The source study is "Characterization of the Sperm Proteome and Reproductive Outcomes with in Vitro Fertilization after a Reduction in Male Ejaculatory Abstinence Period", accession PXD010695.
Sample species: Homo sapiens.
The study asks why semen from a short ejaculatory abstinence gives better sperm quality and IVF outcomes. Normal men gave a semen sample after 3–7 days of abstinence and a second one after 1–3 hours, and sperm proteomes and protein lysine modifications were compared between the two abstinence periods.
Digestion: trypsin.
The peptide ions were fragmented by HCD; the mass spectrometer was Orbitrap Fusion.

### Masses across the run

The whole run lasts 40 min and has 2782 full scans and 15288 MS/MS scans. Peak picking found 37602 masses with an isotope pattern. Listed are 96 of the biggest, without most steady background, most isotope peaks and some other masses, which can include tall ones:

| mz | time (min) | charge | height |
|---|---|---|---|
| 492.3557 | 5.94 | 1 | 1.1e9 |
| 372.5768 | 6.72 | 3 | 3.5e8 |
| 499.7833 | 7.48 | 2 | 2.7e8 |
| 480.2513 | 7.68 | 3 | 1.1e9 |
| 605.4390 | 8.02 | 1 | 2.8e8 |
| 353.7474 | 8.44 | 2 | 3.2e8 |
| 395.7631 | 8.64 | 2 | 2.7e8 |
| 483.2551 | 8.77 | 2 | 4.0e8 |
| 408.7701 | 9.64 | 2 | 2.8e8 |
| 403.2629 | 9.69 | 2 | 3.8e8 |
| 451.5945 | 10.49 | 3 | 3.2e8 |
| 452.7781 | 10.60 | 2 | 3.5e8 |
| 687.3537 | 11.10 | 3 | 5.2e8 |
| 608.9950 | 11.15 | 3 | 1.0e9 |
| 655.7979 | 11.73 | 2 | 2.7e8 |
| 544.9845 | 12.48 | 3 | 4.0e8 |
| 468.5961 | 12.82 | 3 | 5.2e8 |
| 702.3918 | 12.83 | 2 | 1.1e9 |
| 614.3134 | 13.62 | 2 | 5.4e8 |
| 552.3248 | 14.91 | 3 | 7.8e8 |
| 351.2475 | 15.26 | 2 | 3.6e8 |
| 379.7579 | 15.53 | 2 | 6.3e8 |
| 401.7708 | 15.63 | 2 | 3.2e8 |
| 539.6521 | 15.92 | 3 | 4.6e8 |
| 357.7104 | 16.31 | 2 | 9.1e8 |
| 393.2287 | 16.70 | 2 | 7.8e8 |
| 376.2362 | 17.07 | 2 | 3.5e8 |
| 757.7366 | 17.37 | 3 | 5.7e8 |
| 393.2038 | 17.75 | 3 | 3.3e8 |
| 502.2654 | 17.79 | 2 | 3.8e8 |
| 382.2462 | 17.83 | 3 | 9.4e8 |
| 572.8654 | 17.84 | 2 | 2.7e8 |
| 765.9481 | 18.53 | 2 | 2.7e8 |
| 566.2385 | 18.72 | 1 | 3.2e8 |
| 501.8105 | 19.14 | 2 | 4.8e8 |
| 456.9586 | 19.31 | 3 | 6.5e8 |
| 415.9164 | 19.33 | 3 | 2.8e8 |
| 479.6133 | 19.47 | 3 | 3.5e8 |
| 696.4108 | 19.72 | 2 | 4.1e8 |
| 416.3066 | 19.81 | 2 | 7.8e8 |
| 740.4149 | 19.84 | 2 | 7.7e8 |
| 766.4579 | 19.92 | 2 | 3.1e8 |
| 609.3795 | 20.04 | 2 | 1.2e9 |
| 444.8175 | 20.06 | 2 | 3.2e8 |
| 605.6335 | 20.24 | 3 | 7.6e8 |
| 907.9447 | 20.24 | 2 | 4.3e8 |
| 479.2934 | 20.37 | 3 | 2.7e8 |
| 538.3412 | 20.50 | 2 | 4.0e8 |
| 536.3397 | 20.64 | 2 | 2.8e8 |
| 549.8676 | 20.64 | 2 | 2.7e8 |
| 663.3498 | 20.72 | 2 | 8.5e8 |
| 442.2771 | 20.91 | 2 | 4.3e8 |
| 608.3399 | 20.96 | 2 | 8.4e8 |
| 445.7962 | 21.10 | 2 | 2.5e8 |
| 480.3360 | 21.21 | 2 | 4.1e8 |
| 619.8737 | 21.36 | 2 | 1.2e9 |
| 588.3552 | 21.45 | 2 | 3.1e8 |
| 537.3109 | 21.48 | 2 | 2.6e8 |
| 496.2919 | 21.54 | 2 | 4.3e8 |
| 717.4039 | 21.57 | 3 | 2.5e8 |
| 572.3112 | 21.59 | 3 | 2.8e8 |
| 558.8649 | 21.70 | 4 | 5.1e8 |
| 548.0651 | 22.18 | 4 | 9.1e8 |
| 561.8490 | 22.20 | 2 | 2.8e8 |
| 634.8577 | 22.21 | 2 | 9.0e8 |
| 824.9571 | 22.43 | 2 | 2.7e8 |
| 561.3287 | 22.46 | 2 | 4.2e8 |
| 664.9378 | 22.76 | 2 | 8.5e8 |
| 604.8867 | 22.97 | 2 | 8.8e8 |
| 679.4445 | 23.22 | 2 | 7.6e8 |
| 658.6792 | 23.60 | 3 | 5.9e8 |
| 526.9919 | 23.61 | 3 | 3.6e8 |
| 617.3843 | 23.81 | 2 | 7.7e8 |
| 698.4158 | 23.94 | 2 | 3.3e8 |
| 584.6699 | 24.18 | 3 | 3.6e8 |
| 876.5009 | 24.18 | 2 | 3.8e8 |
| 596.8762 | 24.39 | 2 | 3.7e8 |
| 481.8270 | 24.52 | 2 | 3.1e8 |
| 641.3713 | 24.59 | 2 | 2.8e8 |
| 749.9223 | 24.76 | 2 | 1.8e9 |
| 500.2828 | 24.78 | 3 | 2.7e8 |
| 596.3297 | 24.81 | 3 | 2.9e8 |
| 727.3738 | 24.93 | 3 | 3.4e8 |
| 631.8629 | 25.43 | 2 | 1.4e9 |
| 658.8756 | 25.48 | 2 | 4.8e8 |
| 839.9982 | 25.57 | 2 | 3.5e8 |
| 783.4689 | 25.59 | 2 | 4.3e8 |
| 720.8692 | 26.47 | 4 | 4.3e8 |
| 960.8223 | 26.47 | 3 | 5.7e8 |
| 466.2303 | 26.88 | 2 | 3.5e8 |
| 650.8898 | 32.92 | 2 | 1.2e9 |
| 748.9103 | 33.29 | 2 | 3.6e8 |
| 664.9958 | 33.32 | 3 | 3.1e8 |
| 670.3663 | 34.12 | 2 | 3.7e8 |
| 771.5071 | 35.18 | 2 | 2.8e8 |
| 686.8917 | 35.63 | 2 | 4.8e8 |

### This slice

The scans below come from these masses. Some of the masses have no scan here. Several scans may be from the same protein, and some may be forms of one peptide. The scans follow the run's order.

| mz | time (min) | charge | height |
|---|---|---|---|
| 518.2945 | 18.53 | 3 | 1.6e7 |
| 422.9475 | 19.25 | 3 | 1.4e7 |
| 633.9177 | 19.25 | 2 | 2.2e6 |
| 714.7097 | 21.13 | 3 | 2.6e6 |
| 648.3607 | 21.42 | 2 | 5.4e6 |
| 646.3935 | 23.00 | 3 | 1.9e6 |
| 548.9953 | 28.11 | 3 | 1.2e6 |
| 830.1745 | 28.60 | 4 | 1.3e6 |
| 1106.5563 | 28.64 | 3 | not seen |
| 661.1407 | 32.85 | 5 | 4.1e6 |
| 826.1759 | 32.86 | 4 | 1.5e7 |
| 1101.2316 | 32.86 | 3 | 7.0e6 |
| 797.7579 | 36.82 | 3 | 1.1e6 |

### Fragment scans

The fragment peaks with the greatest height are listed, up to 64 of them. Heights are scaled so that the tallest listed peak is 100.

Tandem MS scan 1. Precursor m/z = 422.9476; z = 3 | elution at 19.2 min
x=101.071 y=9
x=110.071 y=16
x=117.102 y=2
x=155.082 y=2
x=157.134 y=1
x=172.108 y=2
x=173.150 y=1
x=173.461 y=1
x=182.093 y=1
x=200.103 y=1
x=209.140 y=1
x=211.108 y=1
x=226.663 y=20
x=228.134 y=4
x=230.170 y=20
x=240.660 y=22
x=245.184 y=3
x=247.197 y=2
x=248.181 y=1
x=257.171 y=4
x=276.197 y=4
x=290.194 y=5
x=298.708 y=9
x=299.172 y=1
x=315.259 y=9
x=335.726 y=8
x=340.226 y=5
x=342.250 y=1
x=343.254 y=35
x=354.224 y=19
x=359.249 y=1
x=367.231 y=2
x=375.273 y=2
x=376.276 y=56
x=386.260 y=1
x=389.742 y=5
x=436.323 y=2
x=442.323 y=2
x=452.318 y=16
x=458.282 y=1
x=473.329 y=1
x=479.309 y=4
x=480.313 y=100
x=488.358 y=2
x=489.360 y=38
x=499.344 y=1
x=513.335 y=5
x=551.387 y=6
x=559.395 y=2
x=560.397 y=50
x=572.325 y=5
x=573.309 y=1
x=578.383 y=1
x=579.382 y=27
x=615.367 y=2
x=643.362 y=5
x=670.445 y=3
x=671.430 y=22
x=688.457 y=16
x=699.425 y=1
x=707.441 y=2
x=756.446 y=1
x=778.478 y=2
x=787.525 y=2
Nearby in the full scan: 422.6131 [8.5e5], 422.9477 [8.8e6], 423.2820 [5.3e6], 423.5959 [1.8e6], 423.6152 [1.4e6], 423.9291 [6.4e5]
Possible peptides:
1. [+229.1629]-LHVQALK[+229.1629] (0.99)
Labelled peaks: 376.276 -> y1, 489.360 -> y2, 245.184 -> y2^2, 560.397 -> y3, 688.457 -> y4, 787.525 -> y5, 343.254 -> b1, 480.313 -> b2, 240.660 -> b2^2, 579.382 -> b3, 290.194 -> b3^2, 707.441 -> b4, 354.224 -> b4^2, 778.478 -> b5, 389.742 -> b5^2, 359.249 -> y1-NH3, 670.445 -> y4-H2O, 671.430 -> y4-NH3, 315.259 -> a1, 452.318 -> a2, 551.387 -> a3, 172.108 -> internal-QA-CO, 200.103 -> internal-QA, 228.134 -> internal-VQ, 299.172 -> internal-VQA, 101.071 -> imm Q, 110.071 -> imm H, 230.170 -> intact tag

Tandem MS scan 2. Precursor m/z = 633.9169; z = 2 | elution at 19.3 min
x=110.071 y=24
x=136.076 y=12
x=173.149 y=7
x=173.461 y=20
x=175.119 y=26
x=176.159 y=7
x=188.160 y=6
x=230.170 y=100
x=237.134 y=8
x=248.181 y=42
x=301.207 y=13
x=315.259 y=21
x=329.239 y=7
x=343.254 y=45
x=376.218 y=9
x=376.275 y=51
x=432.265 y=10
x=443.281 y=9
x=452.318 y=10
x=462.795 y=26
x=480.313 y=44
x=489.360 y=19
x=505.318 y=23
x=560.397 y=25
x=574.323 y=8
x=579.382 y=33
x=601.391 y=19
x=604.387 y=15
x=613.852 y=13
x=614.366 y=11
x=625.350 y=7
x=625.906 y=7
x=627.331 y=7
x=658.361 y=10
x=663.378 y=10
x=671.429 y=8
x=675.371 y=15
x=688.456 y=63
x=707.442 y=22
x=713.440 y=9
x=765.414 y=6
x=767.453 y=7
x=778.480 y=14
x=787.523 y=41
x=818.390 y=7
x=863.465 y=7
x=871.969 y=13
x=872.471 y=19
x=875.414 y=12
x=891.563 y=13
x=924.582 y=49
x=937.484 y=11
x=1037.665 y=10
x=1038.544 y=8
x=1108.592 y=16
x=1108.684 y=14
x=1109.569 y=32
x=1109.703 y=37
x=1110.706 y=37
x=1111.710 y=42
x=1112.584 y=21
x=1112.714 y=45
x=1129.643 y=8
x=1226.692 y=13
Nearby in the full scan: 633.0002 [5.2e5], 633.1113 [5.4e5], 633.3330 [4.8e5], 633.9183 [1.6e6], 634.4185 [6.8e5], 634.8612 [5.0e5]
The same neutral mass as scan 1, at another charge and at about the same time. The peaks in common include that scan's b3, b4, b5, y1, y2, y3, y4 and y5.
Possible peptides:
1. [+229.1629]-LHVQALK[+229.1629] (0.99)
Labelled peaks: 376.275 -> y1, 489.360 -> y2, 560.397 -> y3, 688.456 -> y4, 787.523 -> y5, 924.582 -> y6, 462.795 -> y6^2, 343.254 -> b1, 480.313 -> b2, 579.382 -> b3, 707.442 -> b4, 778.480 -> b5, 891.563 -> b6, 671.429 -> y4-NH3, 315.259 -> a1, 452.318 -> a2, 110.071 -> imm H, 230.170 -> intact tag

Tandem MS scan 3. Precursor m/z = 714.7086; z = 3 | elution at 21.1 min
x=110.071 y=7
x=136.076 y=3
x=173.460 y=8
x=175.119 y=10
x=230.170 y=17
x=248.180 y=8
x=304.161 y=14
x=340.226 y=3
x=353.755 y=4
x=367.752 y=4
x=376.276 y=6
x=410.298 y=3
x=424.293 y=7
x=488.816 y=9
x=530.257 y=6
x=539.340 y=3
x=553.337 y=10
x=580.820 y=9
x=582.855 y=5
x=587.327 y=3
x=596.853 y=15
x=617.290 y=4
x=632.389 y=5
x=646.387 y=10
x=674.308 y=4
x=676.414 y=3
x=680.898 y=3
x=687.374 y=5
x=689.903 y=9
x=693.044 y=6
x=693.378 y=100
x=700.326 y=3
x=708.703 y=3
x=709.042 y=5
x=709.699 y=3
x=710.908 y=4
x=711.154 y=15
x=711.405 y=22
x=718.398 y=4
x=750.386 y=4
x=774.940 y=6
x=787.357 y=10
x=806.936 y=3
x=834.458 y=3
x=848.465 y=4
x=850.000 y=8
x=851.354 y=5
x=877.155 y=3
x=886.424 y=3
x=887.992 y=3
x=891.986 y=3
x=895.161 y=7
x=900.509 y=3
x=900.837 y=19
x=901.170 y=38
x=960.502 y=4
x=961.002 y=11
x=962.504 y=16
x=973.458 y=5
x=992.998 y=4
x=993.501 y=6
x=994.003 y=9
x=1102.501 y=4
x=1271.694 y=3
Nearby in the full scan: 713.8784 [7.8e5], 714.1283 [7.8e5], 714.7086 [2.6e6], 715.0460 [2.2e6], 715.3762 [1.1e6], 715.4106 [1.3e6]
Possible peptides:
1. [+229.1629]-K[+229.1629]FLEESVSM[+15.9949]SPEER (0.99)
Labelled peaks: 175.119 -> y1, 304.161 -> y2, 530.257 -> y4, 617.290 -> y5, 851.354 -> y7, 367.752 -> b2^2, 424.293 -> b3^2, 488.816 -> b4^2, 553.337 -> b5^2, 596.853 -> b6^2, 646.387 -> b7^2, 689.903 -> b8^2, 806.936 -> b10^2, 700.326 -> y6-CH4SO, 787.357 -> y7-CH4SO, 886.424 -> y8-CH4SO, 973.458 -> y9-CH4SO, 1102.501 -> y10-CH4SO, 680.898 -> b8-H2O^2, 693.378 -> p-CH4SO^3, 708.703 -> p-H2O^3, 230.170 -> intact tag, 709.042 -> p-H2O^3 M+1

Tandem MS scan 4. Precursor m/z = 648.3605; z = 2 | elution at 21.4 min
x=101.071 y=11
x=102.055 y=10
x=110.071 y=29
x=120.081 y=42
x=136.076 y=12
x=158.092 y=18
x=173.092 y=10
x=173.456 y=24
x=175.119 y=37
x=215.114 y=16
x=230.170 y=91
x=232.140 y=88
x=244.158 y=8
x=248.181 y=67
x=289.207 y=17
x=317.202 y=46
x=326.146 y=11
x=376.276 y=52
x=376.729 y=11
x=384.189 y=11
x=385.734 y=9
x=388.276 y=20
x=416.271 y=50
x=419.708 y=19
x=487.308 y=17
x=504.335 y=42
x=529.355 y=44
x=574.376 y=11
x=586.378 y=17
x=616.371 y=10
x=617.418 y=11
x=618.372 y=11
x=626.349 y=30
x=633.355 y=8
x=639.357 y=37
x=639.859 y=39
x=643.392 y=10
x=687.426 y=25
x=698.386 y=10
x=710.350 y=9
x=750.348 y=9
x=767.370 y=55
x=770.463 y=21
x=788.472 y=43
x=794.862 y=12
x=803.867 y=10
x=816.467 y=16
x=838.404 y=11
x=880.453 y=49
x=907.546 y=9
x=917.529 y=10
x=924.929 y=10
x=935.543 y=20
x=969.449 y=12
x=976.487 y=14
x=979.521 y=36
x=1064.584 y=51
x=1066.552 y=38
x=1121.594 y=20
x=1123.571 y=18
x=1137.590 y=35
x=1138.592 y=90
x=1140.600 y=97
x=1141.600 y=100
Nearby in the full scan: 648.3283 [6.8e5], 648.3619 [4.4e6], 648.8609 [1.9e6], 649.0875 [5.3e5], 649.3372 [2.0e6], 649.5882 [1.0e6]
Possible peptides:
1. [+229.1629]-SVIGTTFEGR (0.99)
Labelled peaks: 175.119 -> y1, 232.140 -> y2, 710.350 -> y6, 767.370 -> y7, 384.189 -> y7^2, 880.453 -> y8, 979.521 -> y9, 317.202 -> b1, 416.271 -> b2, 529.355 -> b3, 586.378 -> b4, 687.426 -> b5, 788.472 -> b6, 935.543 -> b7, 1064.584 -> b8, 158.092 -> y1-NH3, 215.114 -> y2-NH3, 750.348 -> y7-NH3, 770.463 -> b6-H2O, 917.529 -> b7-H2O, 289.207 -> a1, 388.276 -> a2, 907.546 -> a7, 639.357 -> p-H2O^2, 102.055 -> imm E, 120.081 -> imm F, 230.170 -> intact tag, 639.859 -> p-H2O^2 M+1

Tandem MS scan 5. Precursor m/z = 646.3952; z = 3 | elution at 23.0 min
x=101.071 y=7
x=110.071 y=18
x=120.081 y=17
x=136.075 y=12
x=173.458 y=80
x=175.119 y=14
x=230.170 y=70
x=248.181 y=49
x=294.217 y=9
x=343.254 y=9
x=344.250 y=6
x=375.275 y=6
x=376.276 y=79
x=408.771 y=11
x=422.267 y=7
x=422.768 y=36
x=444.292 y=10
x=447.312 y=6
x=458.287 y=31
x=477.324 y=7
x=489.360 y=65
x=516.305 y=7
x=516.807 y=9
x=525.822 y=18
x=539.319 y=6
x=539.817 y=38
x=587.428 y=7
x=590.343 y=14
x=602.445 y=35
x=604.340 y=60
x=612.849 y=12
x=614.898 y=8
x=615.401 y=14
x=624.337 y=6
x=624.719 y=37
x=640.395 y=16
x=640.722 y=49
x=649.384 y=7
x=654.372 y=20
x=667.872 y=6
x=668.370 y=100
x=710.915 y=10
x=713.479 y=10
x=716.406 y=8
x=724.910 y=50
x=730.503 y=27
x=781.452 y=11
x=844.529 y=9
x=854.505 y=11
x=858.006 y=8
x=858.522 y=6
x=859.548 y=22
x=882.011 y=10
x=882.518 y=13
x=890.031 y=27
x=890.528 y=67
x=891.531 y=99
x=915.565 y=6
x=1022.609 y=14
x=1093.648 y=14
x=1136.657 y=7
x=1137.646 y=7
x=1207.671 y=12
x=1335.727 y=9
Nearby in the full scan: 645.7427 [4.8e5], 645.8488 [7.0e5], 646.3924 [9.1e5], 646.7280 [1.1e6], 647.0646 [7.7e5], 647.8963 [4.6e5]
Possible peptides:
1. [+229.1629]-K[+229.1629]QEAYEQLLK[+229.1629] (0.99)
Labelled peaks: 376.276 -> y1, 489.360 -> y2, 602.445 -> y3, 730.503 -> y4, 859.548 -> y5, 1022.609 -> y6, 1093.648 -> y7, 587.428 -> b1, 294.217 -> b1^2, 844.529 -> b3, 422.768 -> b3^2, 915.565 -> b4, 458.287 -> b4^2, 539.817 -> b5^2, 1207.671 -> b6, 604.340 -> b6^2, 1335.727 -> b7, 668.370 -> b7^2, 724.910 -> b8^2, 781.452 -> b9^2, 713.479 -> y4-NH3, 640.395 -> p-H2O^3, 640.722 -> p-NH3^3, 101.071 -> imm Q, 136.075 -> imm Y, 230.170 -> intact tag

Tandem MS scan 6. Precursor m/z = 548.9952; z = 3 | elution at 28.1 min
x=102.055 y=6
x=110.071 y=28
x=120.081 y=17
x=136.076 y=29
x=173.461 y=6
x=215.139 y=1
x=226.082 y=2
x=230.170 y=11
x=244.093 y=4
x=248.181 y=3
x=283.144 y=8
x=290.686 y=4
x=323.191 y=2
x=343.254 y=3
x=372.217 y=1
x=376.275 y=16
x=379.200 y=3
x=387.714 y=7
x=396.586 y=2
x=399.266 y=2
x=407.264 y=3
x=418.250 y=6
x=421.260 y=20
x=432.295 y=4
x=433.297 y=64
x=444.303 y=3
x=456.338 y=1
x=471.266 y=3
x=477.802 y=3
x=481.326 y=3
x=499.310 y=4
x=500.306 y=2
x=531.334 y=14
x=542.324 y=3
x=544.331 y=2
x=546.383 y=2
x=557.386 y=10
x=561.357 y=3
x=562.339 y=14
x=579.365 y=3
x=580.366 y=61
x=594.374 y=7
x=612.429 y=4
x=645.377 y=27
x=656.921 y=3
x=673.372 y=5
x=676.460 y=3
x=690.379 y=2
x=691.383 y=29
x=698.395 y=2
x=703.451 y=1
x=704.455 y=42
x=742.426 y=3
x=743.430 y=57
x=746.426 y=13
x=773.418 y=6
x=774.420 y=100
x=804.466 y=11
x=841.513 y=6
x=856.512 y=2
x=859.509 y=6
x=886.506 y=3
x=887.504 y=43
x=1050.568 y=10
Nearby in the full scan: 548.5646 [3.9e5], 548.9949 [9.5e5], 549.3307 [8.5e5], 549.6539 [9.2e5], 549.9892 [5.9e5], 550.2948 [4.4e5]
Possible peptides:
1. [+229.1629]-LTLFHIEQ[+0.9840]GK[+229.1629] (0.99)
Labelled peaks: 376.275 -> y1, 433.297 -> y2, 562.339 -> y3, 691.383 -> y4, 804.466 -> y5, 471.266 -> y6^2, 343.254 -> b1, 444.303 -> b2, 557.386 -> b3, 704.455 -> b4, 841.513 -> b5, 421.260 -> b5^2, 477.802 -> b6^2, 542.324 -> b7^2, 544.331 -> y3-H2O, 673.372 -> y4-H2O, 676.460 -> a4, 102.055 -> imm E, 110.071 -> imm H, 120.081 -> imm F, 230.170 -> intact tag

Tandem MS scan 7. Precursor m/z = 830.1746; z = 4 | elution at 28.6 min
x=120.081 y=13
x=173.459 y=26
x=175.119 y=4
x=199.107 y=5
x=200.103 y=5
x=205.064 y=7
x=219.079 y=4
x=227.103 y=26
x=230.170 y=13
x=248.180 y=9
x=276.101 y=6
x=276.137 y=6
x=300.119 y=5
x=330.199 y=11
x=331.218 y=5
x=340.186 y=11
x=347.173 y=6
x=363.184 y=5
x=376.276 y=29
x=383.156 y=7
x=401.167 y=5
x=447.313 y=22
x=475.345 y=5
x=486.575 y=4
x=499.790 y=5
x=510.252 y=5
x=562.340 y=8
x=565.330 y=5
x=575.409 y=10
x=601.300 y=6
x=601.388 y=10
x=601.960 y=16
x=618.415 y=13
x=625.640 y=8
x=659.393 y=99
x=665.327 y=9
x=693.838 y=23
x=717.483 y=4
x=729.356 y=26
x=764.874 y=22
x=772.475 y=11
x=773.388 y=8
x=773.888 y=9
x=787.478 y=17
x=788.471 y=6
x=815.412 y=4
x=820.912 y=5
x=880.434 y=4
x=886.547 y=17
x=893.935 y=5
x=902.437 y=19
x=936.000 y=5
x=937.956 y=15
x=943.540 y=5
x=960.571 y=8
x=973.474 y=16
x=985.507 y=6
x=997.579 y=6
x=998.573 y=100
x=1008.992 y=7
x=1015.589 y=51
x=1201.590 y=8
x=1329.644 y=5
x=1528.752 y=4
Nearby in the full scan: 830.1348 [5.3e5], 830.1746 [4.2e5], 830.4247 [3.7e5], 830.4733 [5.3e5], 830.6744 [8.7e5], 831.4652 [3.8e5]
Possible peptides:
1. [+229.1629]-TPHC[+57.0215]FLTDQGAAQFAAAM[+15.9949]GVPEIPGEK[+229.1629] (0.99)
Labelled peaks: 376.276 -> y1, 562.340 -> y3, 659.393 -> y4, 330.199 -> y4^2, 772.475 -> y5, 998.573 -> y7, 499.790 -> y7^2, 331.218 -> b1, 565.330 -> b3, 363.184 -> b4^2, 985.507 -> b6, 1201.590 -> b8, 601.300 -> b8^2, 1329.644 -> b9, 665.327 -> b9^2, 693.838 -> b10^2, 729.356 -> b11^2, 1528.752 -> b12, 764.874 -> b12^2, 902.437 -> b14^2, 937.956 -> b15^2, 973.474 -> b16^2, 1008.992 -> b17^2, 199.107 -> internal-PE-CO, 200.103 -> internal-AQ, 205.064 -> internal-M[+15.9949]G, 219.079 -> internal-AM[+15.9949], 227.103 -> internal-PE, 276.101 -> internal-AM[+15.9949]G, 340.186 -> internal-PEI, 347.173 -> internal-AQF, 120.081 -> imm F, 230.170 -> intact tag

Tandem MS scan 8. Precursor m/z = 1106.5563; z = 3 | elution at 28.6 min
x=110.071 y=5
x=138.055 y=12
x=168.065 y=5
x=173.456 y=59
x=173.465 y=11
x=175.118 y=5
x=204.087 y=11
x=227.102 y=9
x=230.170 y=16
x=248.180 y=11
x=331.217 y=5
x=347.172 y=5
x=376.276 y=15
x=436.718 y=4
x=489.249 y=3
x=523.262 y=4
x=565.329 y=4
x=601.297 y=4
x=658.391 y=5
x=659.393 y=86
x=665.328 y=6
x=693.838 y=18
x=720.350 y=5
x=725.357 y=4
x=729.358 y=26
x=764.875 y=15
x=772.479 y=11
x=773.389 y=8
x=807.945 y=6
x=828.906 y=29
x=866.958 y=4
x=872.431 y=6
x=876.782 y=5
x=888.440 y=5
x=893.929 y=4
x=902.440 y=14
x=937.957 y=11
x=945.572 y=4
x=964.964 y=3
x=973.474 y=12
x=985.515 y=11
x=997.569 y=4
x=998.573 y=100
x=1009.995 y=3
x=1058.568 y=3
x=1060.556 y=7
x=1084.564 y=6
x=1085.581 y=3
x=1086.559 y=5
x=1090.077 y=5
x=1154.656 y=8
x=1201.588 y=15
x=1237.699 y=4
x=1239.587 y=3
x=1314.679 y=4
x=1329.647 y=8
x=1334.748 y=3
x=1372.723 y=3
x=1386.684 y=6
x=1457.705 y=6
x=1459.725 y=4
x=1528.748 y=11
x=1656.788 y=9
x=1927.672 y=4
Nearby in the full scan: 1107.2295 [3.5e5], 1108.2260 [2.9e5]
The same neutral mass as scan 7, at another charge and at about the same time. Shared peaks include that scan's b12^2, b14^2, b15^2, b16^2, y1, y4, y5 and y7.
Possible peptides:
1. [+229.1629]-TPHC[+57.0215]FLTDQGAAQFAAAM[+15.9949]GVPEIPGEK[+229.1629] (0.99)
Labelled peaks: 376.276 -> y1, 659.393 -> y4, 772.479 -> y5, 998.573 -> y7, 1154.656 -> y9, 1372.723 -> y11, 331.217 -> b1, 565.329 -> b3, 725.357 -> b4, 872.431 -> b5, 436.718 -> b5^2, 985.515 -> b6, 1086.559 -> b7, 1201.588 -> b8, 601.297 -> b8^2, 1329.647 -> b9, 665.328 -> b9^2, 1386.684 -> b10, 693.838 -> b10^2, 1457.705 -> b11, 729.358 -> b11^2, 1528.748 -> b12, 764.875 -> b12^2, 1656.788 -> b13, 828.906 -> b13^2, 902.440 -> b14^2, 937.957 -> b15^2, 973.474 -> b16^2, 1237.699 -> y10-CH4SO, 720.350 -> b11-H2O^2, 893.929 -> b14-NH3^2, 964.964 -> b16-NH3^2, 1058.568 -> a7, 227.102 -> internal-PE, 347.172 -> internal-AQF, 110.071 -> imm H, 230.170 -> intact tag

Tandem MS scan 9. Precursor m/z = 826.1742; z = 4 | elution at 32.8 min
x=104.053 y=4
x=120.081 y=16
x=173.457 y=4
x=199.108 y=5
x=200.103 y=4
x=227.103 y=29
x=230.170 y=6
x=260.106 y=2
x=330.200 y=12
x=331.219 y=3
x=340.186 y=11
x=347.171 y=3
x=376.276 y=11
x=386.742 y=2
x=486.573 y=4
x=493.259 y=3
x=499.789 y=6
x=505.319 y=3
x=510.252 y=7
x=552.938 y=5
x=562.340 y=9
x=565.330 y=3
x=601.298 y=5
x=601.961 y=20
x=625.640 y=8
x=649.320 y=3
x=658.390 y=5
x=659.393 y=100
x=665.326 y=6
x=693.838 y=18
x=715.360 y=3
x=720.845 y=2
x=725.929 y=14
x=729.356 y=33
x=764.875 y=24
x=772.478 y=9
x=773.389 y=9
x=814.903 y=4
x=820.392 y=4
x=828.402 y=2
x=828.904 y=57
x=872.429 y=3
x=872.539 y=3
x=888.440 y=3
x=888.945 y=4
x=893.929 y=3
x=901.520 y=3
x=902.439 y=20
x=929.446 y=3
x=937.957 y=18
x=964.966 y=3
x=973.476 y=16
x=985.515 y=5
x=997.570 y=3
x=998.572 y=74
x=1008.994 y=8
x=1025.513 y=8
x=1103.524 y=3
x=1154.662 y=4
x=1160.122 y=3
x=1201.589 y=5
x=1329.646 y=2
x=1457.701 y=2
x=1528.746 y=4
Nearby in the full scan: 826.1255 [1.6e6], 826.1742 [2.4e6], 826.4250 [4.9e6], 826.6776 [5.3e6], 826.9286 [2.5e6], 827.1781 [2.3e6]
Compared with scan 8, the neutral mass is about 15.98 Da lighter. Shared peaks include that scan's b14^2, b15^2, b16^2, y1, y4, y5, y7 and y9.
Possible peptides:
1. [+229.1629]-TPHC[+57.0215]FLTDQGAAQFAAAMGVPEIPGEK[+229.1629] (0.99)
Labelled peaks: 376.276 -> y1, 505.319 -> y2, 562.340 -> y3, 659.393 -> y4, 330.200 -> y4^2, 772.478 -> y5, 386.742 -> y5^2, 901.520 -> y6, 998.572 -> y7, 499.789 -> y7^2, 1154.662 -> y9, 331.219 -> b1, 565.330 -> b3, 872.429 -> b5, 985.515 -> b6, 493.259 -> b6^2, 1201.589 -> b8, 601.298 -> b8^2, 1329.646 -> b9, 665.326 -> b9^2, 693.838 -> b10^2, 1457.701 -> b11, 729.356 -> b11^2, 1528.746 -> b12, 764.875 -> b12^2, 828.904 -> b13^2, 902.439 -> b14^2, 937.957 -> b15^2, 973.476 -> b16^2, 1008.994 -> b17^2, 720.845 -> b11-NH3^2, 820.392 -> b13-NH3^2, 893.929 -> b14-NH3^2, 929.446 -> b15-NH3^2, 964.966 -> b16-NH3^2, 199.108 -> internal-PE-CO, 200.103 -> internal-AQ, 227.103 -> internal-PE, 260.106 -> internal-AMG, 340.186 -> internal-PEI, 347.171 -> internal-AQF, 104.053 -> imm M, 120.081 -> imm F, 230.170 -> intact tag

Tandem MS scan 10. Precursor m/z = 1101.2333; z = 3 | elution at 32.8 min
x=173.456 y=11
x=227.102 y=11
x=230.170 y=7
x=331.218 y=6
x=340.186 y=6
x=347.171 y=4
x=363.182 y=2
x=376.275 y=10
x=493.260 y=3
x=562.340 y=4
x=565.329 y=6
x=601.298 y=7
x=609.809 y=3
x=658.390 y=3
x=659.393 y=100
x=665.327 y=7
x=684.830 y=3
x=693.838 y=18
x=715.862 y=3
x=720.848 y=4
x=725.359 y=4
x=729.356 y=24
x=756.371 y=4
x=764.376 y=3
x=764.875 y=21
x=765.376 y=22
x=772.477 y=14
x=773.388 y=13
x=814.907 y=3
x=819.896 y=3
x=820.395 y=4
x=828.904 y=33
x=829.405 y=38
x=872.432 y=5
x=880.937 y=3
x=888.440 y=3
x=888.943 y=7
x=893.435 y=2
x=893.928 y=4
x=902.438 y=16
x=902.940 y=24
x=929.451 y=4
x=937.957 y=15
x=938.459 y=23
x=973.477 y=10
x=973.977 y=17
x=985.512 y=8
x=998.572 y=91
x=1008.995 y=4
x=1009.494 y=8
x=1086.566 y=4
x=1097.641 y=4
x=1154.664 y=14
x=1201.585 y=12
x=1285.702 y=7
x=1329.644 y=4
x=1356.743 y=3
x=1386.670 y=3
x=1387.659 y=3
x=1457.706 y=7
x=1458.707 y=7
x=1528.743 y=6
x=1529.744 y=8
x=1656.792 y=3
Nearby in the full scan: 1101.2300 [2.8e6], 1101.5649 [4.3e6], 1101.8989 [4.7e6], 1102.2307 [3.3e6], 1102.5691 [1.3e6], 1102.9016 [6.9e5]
Same neutral mass as scan 9, at another charge and at about the same time. Shared peaks include scan 9's b16^2, b17^2, y1, y3, y4, y5, y7 and y9.
Possible peptides:
1. [+229.1629]-TPHC[+57.0215]FLTDQGAAQFAAAMGVPEIPGEK[+229.1629] (0.99)
Labelled peaks: 376.275 -> y1, 562.340 -> y3, 659.393 -> y4, 772.477 -> y5, 998.572 -> y7, 1097.641 -> y8, 1154.664 -> y9, 1285.702 -> y10, 1356.743 -> y11, 331.218 -> b1, 565.329 -> b3, 725.359 -> b4, 363.182 -> b4^2, 872.432 -> b5, 985.512 -> b6, 493.260 -> b6^2, 1086.566 -> b7, 1201.585 -> b8, 601.298 -> b8^2, 1329.644 -> b9, 665.327 -> b9^2, 1386.670 -> b10, 693.838 -> b10^2, 1457.706 -> b11, 729.356 -> b11^2, 1528.743 -> b12, 764.875 -> b12^2, 1656.792 -> b13, 828.904 -> b13^2, 902.438 -> b14^2, 937.957 -> b15^2, 973.477 -> b16^2, 1008.995 -> b17^2, 684.830 -> b10-H2O^2, 720.848 -> b11-NH3^2, 819.896 -> b13-H2O^2, 820.395 -> b13-NH3^2, 893.435 -> b14-H2O^2, 893.928 -> b14-NH3^2, 929.451 -> b15-NH3^2, 227.102 -> internal-PE, 340.186 -> internal-PEI, 347.171 -> internal-AQF, 230.170 -> intact tag, 765.376 -> b12^2 M+1, 829.405 -> b13^2 M+1, 902.940 -> b14^2 M+1, 938.459 -> b15^2 M+1, 973.977 -> b16^2 M+1, 1009.494 -> b17^2 M+1, 1458.707 -> b11 M+1, 1529.744 -> b12 M+1

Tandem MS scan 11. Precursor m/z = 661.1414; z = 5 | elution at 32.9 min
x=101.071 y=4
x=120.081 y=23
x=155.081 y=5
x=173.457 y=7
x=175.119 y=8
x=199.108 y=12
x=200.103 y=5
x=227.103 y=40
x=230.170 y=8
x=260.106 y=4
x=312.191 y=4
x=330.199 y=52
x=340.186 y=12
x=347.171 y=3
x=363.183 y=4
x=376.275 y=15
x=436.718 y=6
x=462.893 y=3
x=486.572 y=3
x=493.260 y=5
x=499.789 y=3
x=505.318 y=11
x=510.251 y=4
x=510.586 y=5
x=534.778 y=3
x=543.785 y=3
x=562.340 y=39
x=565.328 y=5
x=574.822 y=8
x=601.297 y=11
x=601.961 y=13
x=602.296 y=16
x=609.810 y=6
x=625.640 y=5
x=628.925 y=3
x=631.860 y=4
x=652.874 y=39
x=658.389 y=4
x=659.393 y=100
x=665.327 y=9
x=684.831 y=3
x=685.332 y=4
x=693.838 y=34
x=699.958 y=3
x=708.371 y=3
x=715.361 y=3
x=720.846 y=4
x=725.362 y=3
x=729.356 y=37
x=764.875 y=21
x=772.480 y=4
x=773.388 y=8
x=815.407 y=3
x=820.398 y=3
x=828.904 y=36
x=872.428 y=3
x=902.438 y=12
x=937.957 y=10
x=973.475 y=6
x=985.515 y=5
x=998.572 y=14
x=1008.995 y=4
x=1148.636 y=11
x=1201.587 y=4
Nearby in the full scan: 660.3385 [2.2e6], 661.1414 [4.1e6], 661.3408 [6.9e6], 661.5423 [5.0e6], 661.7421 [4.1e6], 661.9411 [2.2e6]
The same neutral mass as scan 9, at another charge and at about the same time. The peaks in common include that scan's y1, y2, y3, y4, y4^2, y5, y7 and y7^2.
Possible peptides:
1. [+229.1629]-TPHC[+57.0215]FLTDQGAAQFAAAMGVPEIPGEK[+229.1629] (0.99)
Labelled peaks: 376.275 -> y1, 505.318 -> y2, 562.340 -> y3, 659.393 -> y4, 330.199 -> y4^2, 772.480 -> y5, 998.572 -> y7, 499.789 -> y7^2, 565.328 -> b3, 725.362 -> b4, 363.183 -> b4^2, 872.428 -> b5, 436.718 -> b5^2, 985.515 -> b6, 493.260 -> b6^2, 543.785 -> b7^2, 1201.587 -> b8, 601.297 -> b8^2, 665.327 -> b9^2, 693.838 -> b10^2, 729.356 -> b11^2, 764.875 -> b12^2, 828.904 -> b13^2, 902.438 -> b14^2, 937.957 -> b15^2, 973.475 -> b16^2, 1008.995 -> b17^2, 534.778 -> b7-H2O^2, 684.831 -> b10-H2O^2, 720.846 -> b11-NH3^2, 820.398 -> b13-NH3^2, 155.081 -> internal-PG, 199.108 -> internal-PE-CO, 200.103 -> internal-AQ, 227.103 -> internal-PE, 260.106 -> internal-AMG, 340.186 -> internal-PEI, 347.171 -> internal-AQF, 101.071 -> imm Q, 120.081 -> imm F, 230.170 -> intact tag, 685.332 -> b10-H2O^2 M+1

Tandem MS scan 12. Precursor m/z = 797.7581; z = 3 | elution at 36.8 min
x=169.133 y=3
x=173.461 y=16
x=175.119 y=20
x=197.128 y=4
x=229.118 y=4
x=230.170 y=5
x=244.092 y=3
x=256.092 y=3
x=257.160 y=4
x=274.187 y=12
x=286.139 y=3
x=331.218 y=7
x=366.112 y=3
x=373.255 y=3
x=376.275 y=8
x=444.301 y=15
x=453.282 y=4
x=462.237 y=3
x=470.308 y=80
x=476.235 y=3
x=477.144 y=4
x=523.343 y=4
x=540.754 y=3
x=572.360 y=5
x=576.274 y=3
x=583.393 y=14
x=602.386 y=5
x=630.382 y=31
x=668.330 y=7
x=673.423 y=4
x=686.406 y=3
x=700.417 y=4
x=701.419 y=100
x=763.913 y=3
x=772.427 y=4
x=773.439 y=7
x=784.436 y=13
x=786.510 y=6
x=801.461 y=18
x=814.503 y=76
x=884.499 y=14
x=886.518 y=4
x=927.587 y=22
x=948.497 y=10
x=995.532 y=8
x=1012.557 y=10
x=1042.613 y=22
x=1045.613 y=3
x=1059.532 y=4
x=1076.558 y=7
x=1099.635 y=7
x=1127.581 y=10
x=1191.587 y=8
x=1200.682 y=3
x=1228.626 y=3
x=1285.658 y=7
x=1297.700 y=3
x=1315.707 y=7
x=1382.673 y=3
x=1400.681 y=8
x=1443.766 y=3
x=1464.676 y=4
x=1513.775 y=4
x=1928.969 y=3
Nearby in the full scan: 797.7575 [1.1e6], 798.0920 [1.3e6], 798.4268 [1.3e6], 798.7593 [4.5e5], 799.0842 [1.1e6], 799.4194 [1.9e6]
Possible peptides:
1. [+229.1629]-TLWAILDGTDQM[+15.9949]W[+31.9898]LPVVR (0.90)
Labelled peaks: 175.119 -> y1, 274.187 -> y2, 373.255 -> y3, 470.308 -> y4, 583.393 -> y5, 801.461 -> y6, 948.497 -> y7, 1076.558 -> y8, 1191.587 -> y9, 1464.676 -> y12, 331.218 -> b1, 444.301 -> b2, 630.382 -> b3, 701.419 -> b4, 814.503 -> b5, 927.587 -> b6, 1042.613 -> b7, 1099.635 -> b8, 1200.682 -> b9, 1315.707 -> b10, 1443.766 -> b11, 257.160 -> y2-NH3, 453.282 -> y4-NH3, 784.436 -> y6-NH3, 884.499 -> y7-CH4SO, 1012.557 -> y8-CH4SO, 1059.532 -> y8-NH3, 1127.581 -> y9-CH4SO, 1228.626 -> y10-CH4SO, 1285.658 -> y11-CH4SO, 1400.681 -> y12-CH4SO, 1297.700 -> b10-H2O, 602.386 -> a3, 673.423 -> a4, 786.510 -> a5, 169.133 -> internal-PV-CO, 197.128 -> internal-PV, 229.118 -> internal-LD, 244.092 -> internal-DQ, 286.139 -> internal-LDG, 366.112 -> internal-M[+15.9949]W[+31.9898], 230.170 -> intact tag

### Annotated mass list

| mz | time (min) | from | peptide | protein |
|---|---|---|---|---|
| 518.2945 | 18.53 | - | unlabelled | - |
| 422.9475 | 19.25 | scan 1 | [+229.1629]-LHVQALK[+229.1629] | MNS1 |
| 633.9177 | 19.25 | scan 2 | [+229.1629]-LHVQALK[+229.1629] | MNS1 |
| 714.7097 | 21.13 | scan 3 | [+229.1629]-K[+229.1629]FLEESVSM[+15.9949]SPEER | UCHL3 |
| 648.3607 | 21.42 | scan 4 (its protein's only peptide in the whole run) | [+229.1629]-SVIGTTFEGR | CPB1 (rests on one peptide) |
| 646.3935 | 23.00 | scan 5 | [+229.1629]-K[+229.1629]QEAYEQLLK[+229.1629] | MNS1 |
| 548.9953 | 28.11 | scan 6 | [+229.1629]-LTLFHIEQ[+0.9840]GK[+229.1629] | ASRGL1 |
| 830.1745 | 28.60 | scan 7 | [+229.1629]-TPHC[+57.0215]FLTDQGAAQFAAAM[+15.9949]GVPEIPGEK[+229.1629] | ASRGL1 |
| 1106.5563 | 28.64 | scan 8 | [+229.1629]-TPHC[+57.0215]FLTDQGAAQFAAAM[+15.9949]GVPEIPGEK[+229.1629] | ASRGL1 |
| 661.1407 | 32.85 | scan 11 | [+229.1629]-TPHC[+57.0215]FLTDQGAAQFAAAMGVPEIPGEK[+229.1629] | ASRGL1 |
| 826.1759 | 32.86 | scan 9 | [+229.1629]-TPHC[+57.0215]FLTDQGAAQFAAAMGVPEIPGEK[+229.1629] | ASRGL1 |
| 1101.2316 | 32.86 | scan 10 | [+229.1629]-TPHC[+57.0215]FLTDQGAAQFAAAMGVPEIPGEK[+229.1629] | ASRGL1 |
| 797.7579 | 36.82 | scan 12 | [+229.1629]-TLWAILDGTDQM[+15.9949]W[+31.9898]LPVVR | PGAM2 |

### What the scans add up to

- Scans 1, 2 and 5: 2 peptides of Meiosis-specific nuclear structural protein 1 (MNS1, Q8NEH6). These scans cover residues 26-32 and 202-211 of its 495 residues.
- Scans 6, 7, 8, 9, 10 and 11: 2 peptides of Isoaspartyl peptidase/L-asparaginase (ASRGL1, Q7L266). These scans cover residues 112-138 and 233-242 of its 308 residues.